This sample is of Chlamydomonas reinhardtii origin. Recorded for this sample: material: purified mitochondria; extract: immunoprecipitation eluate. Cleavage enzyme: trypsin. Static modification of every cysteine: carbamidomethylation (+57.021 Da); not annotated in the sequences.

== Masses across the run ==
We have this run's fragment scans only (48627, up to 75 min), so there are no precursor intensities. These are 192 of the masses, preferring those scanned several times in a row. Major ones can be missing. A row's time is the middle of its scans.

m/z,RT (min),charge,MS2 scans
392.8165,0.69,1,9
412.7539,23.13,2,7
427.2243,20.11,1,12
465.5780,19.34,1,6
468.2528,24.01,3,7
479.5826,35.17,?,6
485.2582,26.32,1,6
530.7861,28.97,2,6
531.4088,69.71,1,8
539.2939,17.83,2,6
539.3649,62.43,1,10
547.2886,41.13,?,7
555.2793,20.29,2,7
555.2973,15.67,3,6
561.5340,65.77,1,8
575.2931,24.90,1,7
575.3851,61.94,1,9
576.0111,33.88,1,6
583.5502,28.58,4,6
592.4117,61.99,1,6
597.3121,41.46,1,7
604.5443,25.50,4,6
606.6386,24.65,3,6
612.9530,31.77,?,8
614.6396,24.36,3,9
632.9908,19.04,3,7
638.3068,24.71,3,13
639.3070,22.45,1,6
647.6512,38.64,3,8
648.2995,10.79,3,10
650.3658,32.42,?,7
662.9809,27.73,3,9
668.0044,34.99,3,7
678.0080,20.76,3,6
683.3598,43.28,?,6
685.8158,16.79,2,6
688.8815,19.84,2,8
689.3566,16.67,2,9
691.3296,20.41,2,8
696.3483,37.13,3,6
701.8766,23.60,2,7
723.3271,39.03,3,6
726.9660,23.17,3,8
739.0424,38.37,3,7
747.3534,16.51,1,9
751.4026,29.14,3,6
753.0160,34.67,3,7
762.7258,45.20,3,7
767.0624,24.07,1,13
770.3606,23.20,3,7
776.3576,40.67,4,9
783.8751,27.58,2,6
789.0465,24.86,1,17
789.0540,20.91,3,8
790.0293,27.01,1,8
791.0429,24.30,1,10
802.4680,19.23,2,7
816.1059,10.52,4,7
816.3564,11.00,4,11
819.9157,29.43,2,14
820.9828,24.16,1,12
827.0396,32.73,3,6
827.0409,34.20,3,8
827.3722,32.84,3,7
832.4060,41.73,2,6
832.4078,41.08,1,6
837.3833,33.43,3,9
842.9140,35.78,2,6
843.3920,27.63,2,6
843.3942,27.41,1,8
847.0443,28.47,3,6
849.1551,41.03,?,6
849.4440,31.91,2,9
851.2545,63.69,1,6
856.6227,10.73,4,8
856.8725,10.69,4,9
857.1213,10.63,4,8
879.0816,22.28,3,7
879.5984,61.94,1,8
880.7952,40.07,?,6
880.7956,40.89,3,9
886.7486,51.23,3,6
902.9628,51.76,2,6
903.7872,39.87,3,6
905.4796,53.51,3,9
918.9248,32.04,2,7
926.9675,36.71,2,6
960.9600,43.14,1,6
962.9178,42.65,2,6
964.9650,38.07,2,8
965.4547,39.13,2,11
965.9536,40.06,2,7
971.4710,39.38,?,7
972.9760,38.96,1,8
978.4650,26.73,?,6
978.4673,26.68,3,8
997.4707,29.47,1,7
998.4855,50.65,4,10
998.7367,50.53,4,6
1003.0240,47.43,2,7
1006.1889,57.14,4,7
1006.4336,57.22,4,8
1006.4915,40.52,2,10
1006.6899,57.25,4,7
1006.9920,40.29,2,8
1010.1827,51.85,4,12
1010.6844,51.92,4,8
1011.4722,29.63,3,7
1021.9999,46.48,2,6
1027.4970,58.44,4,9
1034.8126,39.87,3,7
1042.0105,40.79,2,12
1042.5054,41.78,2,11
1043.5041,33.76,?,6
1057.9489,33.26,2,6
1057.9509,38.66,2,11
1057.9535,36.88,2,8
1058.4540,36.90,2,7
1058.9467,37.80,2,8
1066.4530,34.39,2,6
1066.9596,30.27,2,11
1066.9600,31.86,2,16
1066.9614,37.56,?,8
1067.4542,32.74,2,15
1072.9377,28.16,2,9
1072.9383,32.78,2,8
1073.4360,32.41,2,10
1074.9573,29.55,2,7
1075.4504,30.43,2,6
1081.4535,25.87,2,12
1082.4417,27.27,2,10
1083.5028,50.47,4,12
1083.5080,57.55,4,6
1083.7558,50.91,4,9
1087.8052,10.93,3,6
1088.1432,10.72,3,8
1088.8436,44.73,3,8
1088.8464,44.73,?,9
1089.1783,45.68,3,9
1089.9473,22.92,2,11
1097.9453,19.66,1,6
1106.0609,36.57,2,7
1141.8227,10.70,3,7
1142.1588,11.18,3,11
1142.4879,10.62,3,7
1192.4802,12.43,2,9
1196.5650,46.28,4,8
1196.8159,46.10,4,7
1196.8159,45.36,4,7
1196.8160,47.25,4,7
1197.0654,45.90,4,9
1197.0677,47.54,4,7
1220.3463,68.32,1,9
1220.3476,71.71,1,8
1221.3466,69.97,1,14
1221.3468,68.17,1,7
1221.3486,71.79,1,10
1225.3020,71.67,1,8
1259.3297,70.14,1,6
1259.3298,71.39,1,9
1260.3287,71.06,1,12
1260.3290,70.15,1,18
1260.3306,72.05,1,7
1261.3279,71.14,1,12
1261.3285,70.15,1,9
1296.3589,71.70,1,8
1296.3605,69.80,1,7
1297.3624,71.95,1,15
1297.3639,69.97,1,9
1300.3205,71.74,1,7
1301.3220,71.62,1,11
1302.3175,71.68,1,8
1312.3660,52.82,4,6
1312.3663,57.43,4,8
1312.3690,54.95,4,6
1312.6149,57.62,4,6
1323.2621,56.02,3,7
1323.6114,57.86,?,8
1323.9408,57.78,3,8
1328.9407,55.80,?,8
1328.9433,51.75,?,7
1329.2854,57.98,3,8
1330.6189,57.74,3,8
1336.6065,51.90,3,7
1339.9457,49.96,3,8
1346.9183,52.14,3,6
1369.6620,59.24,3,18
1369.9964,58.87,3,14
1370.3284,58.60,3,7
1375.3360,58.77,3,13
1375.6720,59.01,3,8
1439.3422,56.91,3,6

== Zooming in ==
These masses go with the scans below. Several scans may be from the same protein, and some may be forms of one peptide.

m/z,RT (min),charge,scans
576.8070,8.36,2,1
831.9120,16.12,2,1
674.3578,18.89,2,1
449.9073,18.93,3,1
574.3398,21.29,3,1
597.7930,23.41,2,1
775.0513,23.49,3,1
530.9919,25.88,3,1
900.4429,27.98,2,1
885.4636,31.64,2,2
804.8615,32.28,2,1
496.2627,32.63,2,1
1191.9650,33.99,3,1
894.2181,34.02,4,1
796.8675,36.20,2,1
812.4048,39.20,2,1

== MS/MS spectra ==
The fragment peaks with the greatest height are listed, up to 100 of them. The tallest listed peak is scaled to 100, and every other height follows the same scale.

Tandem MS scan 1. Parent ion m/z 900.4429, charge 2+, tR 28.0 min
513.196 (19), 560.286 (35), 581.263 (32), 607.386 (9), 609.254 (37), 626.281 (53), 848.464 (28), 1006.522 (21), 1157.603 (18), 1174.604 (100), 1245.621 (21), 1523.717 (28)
Assignments: 1174.604 (y12), 626.281 (b5), 848.464 (y8), 1523.717 (y15), 1006.522 (y10), 1245.621 (y13), 513.196 (internal YDYA)
Best hit: LYDYAPATGASTAEITR (fairly high)

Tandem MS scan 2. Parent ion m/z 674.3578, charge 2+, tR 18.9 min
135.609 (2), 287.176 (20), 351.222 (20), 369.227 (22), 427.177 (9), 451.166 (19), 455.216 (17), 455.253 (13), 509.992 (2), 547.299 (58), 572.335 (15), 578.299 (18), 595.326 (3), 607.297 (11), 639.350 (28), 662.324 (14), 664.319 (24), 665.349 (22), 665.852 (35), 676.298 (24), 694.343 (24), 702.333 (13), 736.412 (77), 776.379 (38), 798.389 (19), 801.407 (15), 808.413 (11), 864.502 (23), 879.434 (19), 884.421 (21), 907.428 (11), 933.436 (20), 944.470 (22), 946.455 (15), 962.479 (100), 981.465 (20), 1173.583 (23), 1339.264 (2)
Assignments: 962.479 (y8), 547.299 (y4), 776.379 (y6), 665.852 (prec-17^2), 1173.583 (b11), 944.470 (y8-18), 665.349 (prec-18^2), 287.176 (b3), 578.299 (b11-18^2), 801.407 (b8), 572.335 (b6), 662.324 (y5), 455.253 (b5-18), 595.326 (y10^2)
Best hit: GTKVSVNDCVLR (high)

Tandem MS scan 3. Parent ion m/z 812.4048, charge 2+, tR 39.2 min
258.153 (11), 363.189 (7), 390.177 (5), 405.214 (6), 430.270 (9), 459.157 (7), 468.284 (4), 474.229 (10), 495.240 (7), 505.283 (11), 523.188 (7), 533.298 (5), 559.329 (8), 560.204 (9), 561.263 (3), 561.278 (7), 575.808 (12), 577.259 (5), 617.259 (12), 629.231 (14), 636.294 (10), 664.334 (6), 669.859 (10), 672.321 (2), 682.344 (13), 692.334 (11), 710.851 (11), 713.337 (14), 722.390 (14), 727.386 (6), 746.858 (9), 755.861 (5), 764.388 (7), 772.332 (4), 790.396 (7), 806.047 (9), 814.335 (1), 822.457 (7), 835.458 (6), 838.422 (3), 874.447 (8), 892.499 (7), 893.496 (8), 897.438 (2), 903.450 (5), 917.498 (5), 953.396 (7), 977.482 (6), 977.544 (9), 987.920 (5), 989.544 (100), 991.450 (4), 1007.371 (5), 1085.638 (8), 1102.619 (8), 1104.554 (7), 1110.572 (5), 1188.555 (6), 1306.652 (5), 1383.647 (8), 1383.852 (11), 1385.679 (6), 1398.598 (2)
Assignments: 989.544 (y9), 722.390 (y6), 617.259 (b5-18), 746.858 (y13-18^2), 430.270 (y4), 559.329 (y5), 1104.554 (y10), 892.499 (y8), 405.214 (b3), 835.458 (y7), 755.861 (y13^2)
Best hit: LQYDDPGLYEALAR (high)

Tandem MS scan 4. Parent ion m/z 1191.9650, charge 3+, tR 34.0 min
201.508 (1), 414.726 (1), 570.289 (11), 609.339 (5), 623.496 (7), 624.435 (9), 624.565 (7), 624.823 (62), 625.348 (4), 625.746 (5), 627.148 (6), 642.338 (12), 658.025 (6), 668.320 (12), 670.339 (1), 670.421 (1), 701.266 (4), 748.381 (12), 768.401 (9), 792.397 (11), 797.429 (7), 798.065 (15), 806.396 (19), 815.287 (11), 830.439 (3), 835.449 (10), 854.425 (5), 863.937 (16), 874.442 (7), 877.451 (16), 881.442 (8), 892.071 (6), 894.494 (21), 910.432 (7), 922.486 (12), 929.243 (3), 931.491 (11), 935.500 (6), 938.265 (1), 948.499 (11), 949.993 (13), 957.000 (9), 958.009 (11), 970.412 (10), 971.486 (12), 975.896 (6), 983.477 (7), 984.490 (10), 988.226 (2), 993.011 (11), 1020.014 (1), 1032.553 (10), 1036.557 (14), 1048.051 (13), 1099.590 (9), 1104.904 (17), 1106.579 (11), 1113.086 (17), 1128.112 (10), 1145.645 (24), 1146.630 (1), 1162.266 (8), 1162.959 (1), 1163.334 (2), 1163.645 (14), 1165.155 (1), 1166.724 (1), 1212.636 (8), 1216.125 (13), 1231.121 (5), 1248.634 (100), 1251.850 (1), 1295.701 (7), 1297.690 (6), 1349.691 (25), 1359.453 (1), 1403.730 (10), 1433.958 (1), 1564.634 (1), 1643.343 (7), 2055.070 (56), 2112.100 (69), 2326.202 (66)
Assignments: 1248.634 (y13), 2112.100 (b23), 2326.202 (b25), 624.823 (y13^2), 2055.070 (b22), 1349.691 (y14), 1145.645 (b11), 1113.086 (b24^2), 877.451 (b18-17^2), 1048.051 (b23-17^2), 993.011 (y22-18^2), 948.499 (b20-17^2), 1032.553 (b10), 1403.730 (b30^2), 768.401 (y8), 957.000 (b20^2), 983.477 (y10), 1643.343 (b36-17^2)
Best hit: LTPEQAHALALGPQSGQAAAAAGITPPASQGPAEAAPR (low)

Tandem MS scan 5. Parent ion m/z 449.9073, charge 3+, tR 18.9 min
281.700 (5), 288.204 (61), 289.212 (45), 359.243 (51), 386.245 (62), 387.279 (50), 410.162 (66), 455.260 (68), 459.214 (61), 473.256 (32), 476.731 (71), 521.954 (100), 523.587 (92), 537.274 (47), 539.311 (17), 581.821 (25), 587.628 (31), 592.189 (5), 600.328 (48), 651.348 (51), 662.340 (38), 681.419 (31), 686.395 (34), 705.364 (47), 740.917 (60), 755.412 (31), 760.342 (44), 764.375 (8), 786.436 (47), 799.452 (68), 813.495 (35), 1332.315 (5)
Assignments: 455.260 (b5-18), 386.245 (b4), 288.204 (y2), 387.279 (y3), 662.340 (y5), 686.395 (b7)
Best hit: GTKVSVNDCVLR (fairly high)

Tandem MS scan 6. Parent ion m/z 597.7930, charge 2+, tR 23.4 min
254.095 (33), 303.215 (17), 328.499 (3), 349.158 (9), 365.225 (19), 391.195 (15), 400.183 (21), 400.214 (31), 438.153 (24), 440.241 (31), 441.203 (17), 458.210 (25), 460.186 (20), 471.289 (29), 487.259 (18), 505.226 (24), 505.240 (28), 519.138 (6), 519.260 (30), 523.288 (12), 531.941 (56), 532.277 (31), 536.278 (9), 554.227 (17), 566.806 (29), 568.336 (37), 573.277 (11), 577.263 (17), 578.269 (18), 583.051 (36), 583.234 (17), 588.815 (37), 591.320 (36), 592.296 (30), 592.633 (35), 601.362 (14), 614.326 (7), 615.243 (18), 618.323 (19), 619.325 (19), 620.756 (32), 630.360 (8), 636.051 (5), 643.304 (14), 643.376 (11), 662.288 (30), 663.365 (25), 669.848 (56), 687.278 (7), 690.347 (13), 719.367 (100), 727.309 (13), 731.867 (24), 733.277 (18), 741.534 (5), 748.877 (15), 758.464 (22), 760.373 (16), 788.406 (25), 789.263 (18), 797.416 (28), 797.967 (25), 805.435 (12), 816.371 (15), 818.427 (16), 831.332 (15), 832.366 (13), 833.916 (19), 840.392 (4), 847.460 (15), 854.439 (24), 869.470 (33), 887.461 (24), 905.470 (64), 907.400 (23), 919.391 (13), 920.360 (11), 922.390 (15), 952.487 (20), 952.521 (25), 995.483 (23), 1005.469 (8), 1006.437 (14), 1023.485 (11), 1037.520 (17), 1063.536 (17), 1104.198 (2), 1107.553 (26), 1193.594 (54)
Assignments: 719.367 (y7), 905.470 (y9), 505.240 (y5), 1107.553 (y11), 458.210 (b5-18), 887.461 (y9-18), 618.323 (y6), 577.263 (b6), 818.427 (y8), 690.347 (b7)
Best hit: SAMSVTLSADGR (high)

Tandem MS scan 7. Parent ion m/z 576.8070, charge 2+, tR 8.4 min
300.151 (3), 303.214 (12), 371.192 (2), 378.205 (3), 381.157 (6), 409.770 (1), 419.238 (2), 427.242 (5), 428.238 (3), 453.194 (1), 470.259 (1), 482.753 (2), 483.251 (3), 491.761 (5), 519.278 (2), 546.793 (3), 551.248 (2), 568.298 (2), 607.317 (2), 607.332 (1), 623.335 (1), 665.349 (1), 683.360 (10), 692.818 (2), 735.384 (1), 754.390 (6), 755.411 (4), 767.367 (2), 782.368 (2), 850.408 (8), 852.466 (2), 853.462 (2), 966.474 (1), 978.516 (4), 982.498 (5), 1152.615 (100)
Assignments: 1152.615 (prec), 303.214 (y2), 683.360 (y5), 850.408 (b8), 754.390 (y6), 427.242 (y7^2), 491.761 (y8^2), 982.498 (y8), 978.516 (b9), 300.151 (b3), 483.251 (y8-17^2), 853.462 (y7), 607.317 (b6), 568.298 (prec-17^2), 482.753 (y8-18^2), 470.259 (b5), 665.349 (y5-18), 735.384 (b7)
Best hit: AVEVAHQDKR (high)

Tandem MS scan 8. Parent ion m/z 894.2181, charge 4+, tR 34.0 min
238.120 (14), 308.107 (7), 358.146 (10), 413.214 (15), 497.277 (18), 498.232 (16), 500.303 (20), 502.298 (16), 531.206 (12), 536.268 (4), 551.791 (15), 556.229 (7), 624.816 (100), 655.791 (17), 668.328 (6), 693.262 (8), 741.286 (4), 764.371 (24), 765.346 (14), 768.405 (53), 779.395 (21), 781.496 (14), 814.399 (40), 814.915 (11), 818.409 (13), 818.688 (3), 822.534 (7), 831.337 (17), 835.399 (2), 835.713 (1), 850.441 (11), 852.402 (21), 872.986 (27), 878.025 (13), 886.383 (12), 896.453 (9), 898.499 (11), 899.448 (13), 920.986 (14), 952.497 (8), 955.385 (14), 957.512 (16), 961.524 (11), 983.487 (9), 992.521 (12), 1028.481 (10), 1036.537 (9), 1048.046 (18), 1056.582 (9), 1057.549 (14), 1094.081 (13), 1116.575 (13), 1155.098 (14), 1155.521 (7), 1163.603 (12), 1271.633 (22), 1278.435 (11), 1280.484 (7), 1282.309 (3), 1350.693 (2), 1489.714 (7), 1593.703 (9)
Assignments: 624.816 (y13^2), 768.405 (y8), 1271.633 (y28^2), 1048.046 (b23-17^2), 498.232 (internal PQSGQ), 1155.098 (b25-17^2), 992.521 (b21^2), 1163.603 (b25^2), 850.441 (b17^2), 961.524 (b9), 896.453 (y9), 983.487 (y10)
Best hit: LTPEQAHALALGPQSGQAAAAAGITPPASQGPAEAAPR (low)

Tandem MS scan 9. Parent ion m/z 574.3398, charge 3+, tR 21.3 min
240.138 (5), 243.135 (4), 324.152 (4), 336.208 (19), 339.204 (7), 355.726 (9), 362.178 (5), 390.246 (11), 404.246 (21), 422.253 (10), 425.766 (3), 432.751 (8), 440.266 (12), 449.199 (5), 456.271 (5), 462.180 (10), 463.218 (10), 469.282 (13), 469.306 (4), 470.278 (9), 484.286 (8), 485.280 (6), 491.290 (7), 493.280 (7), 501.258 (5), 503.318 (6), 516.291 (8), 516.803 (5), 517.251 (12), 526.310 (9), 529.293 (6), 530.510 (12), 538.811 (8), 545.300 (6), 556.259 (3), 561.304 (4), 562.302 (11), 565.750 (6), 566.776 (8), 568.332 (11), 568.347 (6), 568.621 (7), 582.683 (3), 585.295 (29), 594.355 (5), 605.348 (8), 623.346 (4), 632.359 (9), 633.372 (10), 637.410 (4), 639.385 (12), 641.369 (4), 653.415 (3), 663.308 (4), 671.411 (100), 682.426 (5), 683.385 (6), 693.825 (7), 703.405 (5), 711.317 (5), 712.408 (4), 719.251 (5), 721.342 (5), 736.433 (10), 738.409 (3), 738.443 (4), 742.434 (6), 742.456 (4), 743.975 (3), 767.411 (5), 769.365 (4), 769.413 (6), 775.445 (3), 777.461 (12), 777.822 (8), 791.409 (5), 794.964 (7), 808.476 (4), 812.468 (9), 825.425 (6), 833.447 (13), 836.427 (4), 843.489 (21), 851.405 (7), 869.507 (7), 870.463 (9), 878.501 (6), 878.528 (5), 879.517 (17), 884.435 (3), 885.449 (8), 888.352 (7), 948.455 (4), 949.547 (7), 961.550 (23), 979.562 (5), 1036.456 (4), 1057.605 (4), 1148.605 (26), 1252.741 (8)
Assignments: 671.411 (y7), 961.550 (b11-18), 404.246 (b9^2), 843.489 (y9), 336.208 (y7^2), 469.282 (b5), 568.332 (prec-18^3), 736.433 (b8), 422.253 (y9^2), 812.468 (y18^2), 1252.741 (y14), 484.286 (y11-18^2), 339.204 (internal PVAA), 493.280 (y11^2), 878.501 (b10), 503.318 (y5), 516.803 (b12-18^2), 240.138 (b3), 979.562 (b11), 742.456 (y8)
Best hit: PAATKPVAAATAPAAATLK (high)

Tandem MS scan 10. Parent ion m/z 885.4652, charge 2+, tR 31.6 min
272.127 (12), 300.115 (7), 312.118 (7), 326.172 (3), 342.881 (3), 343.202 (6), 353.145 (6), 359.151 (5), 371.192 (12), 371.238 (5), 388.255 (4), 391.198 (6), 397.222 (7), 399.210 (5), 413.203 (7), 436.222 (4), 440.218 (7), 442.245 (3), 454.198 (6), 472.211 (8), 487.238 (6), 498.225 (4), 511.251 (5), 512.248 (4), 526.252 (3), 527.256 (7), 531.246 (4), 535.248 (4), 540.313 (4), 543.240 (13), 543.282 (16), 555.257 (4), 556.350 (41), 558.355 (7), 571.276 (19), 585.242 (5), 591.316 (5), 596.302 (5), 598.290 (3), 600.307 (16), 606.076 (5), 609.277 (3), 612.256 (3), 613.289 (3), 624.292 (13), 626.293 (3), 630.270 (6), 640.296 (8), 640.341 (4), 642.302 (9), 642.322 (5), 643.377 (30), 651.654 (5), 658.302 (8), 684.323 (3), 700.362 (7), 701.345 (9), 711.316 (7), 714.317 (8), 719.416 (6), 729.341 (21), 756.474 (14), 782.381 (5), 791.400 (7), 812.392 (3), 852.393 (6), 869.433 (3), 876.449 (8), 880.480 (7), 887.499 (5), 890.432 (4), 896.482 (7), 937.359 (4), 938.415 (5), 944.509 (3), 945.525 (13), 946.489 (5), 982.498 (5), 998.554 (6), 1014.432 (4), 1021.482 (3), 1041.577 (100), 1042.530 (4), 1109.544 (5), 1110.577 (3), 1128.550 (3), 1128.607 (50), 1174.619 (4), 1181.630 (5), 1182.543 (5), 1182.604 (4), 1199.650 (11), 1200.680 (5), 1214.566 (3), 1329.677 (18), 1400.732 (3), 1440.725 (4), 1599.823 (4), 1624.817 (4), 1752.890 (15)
Assignments: 1041.577 (y10), 1128.607 (y11), 556.350 (y5), 643.377 (y6), 729.341 (b8), 571.276 (b6), 756.474 (y7), 624.292 (b7-18), 371.192 (b4), 1199.650 (y12), 642.302 (b7), 701.345 (a8), 876.449 (prec-18^2), 700.362 (y14^2), 791.400 (y16-18^2), 591.316 (y12-18^2), 1109.544 (b12-18), 1181.630 (y12-18), 887.499 (y8), 1182.604 (y12-17), 1599.823 (y16), 388.255 (y3), 1214.566 (b13), 1110.577 (y11-18), 944.509 (y9)
Best hit: AVAEAEASPGMLSPAQIK (high)

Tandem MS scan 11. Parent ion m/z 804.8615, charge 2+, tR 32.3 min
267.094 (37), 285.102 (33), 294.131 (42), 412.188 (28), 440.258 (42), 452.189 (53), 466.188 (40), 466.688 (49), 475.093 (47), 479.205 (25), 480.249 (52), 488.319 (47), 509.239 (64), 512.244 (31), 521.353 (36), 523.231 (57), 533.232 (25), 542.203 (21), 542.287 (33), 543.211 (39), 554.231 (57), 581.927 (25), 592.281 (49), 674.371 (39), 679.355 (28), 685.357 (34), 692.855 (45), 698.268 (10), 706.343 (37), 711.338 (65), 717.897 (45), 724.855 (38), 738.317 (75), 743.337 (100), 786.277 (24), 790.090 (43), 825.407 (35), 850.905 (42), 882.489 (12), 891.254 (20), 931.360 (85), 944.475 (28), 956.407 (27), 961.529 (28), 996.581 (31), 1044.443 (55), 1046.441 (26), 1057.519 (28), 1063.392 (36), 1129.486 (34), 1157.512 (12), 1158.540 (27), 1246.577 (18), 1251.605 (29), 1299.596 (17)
Assignments: 743.337 (b13-18^2), 931.360 (b7), 738.317 (b6-64), 1044.443 (b8), 294.131 (y3), 466.188 (b7^2), 267.094 (b2-18), 285.102 (b2), 1251.605 (b11-64), 542.203 (b4), 1157.512 (b9)
Best hit: HM[Oxidation]EQPYELLSATSS (fairly high)

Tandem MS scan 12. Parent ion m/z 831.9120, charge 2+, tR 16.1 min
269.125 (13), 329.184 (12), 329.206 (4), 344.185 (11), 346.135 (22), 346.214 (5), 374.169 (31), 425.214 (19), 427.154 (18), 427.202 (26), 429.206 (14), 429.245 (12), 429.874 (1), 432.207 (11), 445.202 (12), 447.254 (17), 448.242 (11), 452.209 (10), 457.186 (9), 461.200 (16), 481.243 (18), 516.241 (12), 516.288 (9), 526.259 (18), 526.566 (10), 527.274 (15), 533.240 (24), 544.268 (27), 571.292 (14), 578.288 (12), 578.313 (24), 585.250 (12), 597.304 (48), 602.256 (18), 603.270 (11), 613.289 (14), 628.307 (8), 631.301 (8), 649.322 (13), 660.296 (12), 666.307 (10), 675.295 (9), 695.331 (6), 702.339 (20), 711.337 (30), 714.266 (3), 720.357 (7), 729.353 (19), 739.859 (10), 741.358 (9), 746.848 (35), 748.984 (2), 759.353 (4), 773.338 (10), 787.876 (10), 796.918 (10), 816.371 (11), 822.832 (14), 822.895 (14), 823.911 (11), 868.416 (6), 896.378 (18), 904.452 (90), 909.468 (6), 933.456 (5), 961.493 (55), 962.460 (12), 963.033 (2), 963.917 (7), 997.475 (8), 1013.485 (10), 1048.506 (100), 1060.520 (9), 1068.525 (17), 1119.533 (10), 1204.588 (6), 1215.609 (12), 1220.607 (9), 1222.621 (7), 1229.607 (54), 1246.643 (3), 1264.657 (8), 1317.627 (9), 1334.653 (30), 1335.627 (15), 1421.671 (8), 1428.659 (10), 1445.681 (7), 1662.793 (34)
Assignments: 1048.506 (y12), 904.452 (y10), 961.493 (y11), 597.304 (b8-18), 746.848 (y18^2), 711.337 (y17^2), 1334.653 (y16), 544.268 (b7), 702.339 (b9), 425.214 (b6-18), 526.259 (b7-18), 481.243 (y11^2), 447.254 (y5), 822.895 (prec-18^2), 649.322 (y7), 429.245 (y5-18), 516.241 (y12-17^2), 578.288 (y6), 329.184 (b4), 1119.533 (y13), 787.876 (y19-17^2), 1317.627 (b16), 741.358 (b10-18), 1220.607 (y14), 1421.671 (y17), 1445.681 (b18), 720.357 (y8), 346.214 (y4), 759.353 (b10)
Best hit: AVASGGTASGPSAAMTGAAK (high)

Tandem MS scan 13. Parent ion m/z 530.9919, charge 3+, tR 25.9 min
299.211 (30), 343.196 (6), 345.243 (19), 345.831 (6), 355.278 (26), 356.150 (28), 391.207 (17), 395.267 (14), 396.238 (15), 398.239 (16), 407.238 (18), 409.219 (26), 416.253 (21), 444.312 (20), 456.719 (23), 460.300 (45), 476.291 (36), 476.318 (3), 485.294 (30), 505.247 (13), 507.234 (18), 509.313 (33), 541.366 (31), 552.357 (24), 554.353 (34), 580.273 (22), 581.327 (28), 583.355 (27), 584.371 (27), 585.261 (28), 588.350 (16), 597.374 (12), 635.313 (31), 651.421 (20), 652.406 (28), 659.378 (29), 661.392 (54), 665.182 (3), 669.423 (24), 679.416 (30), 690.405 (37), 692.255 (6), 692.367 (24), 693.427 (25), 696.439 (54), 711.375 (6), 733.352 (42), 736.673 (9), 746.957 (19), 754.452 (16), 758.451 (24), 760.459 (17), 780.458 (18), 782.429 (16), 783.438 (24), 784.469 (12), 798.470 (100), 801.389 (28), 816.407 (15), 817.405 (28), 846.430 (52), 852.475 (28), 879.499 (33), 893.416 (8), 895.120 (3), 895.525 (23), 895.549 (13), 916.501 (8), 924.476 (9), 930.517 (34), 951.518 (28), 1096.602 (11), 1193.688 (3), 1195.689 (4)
Assignments: 798.470 (y7), 661.392 (y12^2), 696.439 (b7), 541.366 (y5), 679.416 (b7-17), 652.406 (y6-17), 583.355 (b6), 669.423 (y6), 895.525 (y8), 444.312 (y4), 345.243 (y3), 780.458 (y7-18), 588.350 (y11-18^2), 395.267 (internal PVVV), 1193.688 (y11)
Best hit: VLGKGQLPEQPVVVK (high)

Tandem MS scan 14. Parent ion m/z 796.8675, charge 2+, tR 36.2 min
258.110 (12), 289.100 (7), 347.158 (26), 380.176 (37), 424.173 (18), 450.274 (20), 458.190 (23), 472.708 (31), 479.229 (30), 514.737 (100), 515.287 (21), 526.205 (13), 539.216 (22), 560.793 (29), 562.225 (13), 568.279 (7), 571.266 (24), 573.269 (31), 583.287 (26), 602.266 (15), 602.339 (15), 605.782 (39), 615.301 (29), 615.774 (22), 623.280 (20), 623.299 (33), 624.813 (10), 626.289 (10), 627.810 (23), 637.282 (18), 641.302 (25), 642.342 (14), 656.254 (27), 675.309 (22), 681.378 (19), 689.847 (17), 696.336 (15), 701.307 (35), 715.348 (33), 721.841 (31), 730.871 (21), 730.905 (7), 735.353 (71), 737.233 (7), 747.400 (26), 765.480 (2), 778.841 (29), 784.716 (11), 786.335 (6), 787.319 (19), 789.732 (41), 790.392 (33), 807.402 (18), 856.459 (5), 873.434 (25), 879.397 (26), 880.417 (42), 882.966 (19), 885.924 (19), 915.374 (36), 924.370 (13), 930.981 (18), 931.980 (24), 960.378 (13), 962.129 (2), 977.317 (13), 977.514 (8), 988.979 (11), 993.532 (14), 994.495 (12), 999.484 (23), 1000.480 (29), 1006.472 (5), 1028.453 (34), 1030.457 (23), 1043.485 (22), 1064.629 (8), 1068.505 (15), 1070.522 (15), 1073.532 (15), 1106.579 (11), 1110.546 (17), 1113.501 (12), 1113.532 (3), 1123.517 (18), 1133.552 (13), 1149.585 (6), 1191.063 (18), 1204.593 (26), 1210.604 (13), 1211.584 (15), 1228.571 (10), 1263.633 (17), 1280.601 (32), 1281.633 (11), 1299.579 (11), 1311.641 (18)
Relative to scan 11, the neutral mass is about 15.99 Da lighter. Shifted by that mass, divided by the ion's charge: scan 11's b4 to 526.205, b7 to 915.374, b7^2 to 458.190, b8 to 1028.453.
Assignments: 514.737 (b8^2), 735.353 (b13-18^2), 605.782 (b10-18^2), 915.374 (b7), 1028.453 (b8), 347.158 (y4-18), 641.302 (b11-18^2), 571.266 (b9^2), 458.190 (b7^2), 1123.517 (b9-18), 807.402 (y8), 526.205 (b4), 1299.579 (b11), 1228.571 (b10), 786.335 (b6)
Best hit: HMEQPYELLSATSS (high)

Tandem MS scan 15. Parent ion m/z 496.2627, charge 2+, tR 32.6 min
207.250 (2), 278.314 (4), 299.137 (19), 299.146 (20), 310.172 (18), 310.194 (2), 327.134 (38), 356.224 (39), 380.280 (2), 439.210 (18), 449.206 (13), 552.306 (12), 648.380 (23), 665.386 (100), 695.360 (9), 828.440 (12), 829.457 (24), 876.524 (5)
Assignments: 665.386 (y5), 327.134 (b2), 299.137 (a2), 439.210 (y3), 310.172 (y2), 552.306 (y4), 828.440 (y6)
Best hit: YYLLEYK (high)

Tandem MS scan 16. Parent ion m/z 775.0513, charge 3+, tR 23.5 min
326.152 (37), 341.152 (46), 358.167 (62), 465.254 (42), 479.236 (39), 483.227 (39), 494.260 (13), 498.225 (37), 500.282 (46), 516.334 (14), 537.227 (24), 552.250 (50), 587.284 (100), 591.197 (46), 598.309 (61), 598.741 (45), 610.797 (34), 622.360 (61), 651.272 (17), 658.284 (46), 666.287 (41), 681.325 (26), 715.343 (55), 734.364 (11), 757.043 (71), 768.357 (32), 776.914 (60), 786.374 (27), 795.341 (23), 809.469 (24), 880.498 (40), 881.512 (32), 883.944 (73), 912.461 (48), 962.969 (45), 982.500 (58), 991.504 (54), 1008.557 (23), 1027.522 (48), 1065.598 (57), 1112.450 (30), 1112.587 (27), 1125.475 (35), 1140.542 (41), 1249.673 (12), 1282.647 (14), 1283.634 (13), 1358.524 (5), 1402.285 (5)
Assignments: 883.944 (y19^2), 982.500 (y22-18^2), 1065.598 (y11), 715.343 (b10), 991.504 (y22^2), 912.461 (y20^2), 962.969 (y21^2), 465.254 (y4-17), 880.498 (y8), 768.357 (b11-18), 786.374 (b11), 809.469 (y7), 1008.557 (y10)
Best hit: AAAGAGTGSAAAANDTGGAADLVAVHR (fairly high)

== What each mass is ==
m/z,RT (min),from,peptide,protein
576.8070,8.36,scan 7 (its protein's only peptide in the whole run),AVEVAHQDKR,NADH:ubiquinone oxidoreductase B14 subunit (Q6UKY9) (rests on one peptide)
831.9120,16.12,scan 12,AVASGGTASGPSAAMTGAAK,RAP domain-containing protein (A0A2K3DMU8)
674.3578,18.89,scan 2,GTKVSVNDCVLR,DLA3p
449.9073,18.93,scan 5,GTKVSVNDCVLR,DLA3p
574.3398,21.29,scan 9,PAATKPVAAATAPAAATLK,DLA3p
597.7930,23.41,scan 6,SAMSVTLSADGR,DLA3p
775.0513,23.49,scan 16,AAAGAGTGSAAAANDTGGAADLVAVHR,RAP domain-containing protein (A0A2K3DMU8)
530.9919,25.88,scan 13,VLGKGQLPEQPVVVK,Large ribosomal subunit protein uL15/eL18 domain-containing protein (A8I2T0)
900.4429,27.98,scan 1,LYDYAPATGASTAEITR,Uncharacterized protein (A0A2K3CNK7)
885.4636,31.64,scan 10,AVAEAEASPGMLSPAQIK,Uncharacterized protein (A0A2K3E133)
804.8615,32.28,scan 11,HM[Oxidation]EQPYELLSATSS,DLA3p
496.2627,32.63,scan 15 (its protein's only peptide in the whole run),YYLLEYK,YCII-related domain-containing protein (A8JGZ8) (rests on one peptide)
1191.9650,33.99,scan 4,LTPEQAHALALGPQSGQAAAAAGITPPASQGPAEAAPR (uncertain),"DLA3p, if the peptide is right"
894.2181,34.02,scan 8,LTPEQAHALALGPQSGQAAAAAGITPPASQGPAEAAPR (uncertain),"DLA3p, if the peptide is right"
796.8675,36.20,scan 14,HMEQPYELLSATSS,DLA3p
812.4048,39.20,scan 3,LQYDDPGLYEALAR,RAP domain-containing protein (A0A2K3DMU8)

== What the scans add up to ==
- Scans 2, 5, 6, 9, 11 and 14: 4 peptides of Dihydrolipoamide acetyltransferase component of pyruvate dehydrogenase complex (DLA3p, A8HYH4). These scans cover residues 365-383, 463-474, 602-613 and 630-643 of its 643 residues. Scans 4 and 8 may belong here too.
- Scans 3, 12 and 16: 3 peptides of RAP domain-containing protein (CHLRE_06g262750v5, A0A2K3DMU8). These scans cover residues 58-84, 460-473 and 560-579 of its 1217 residues.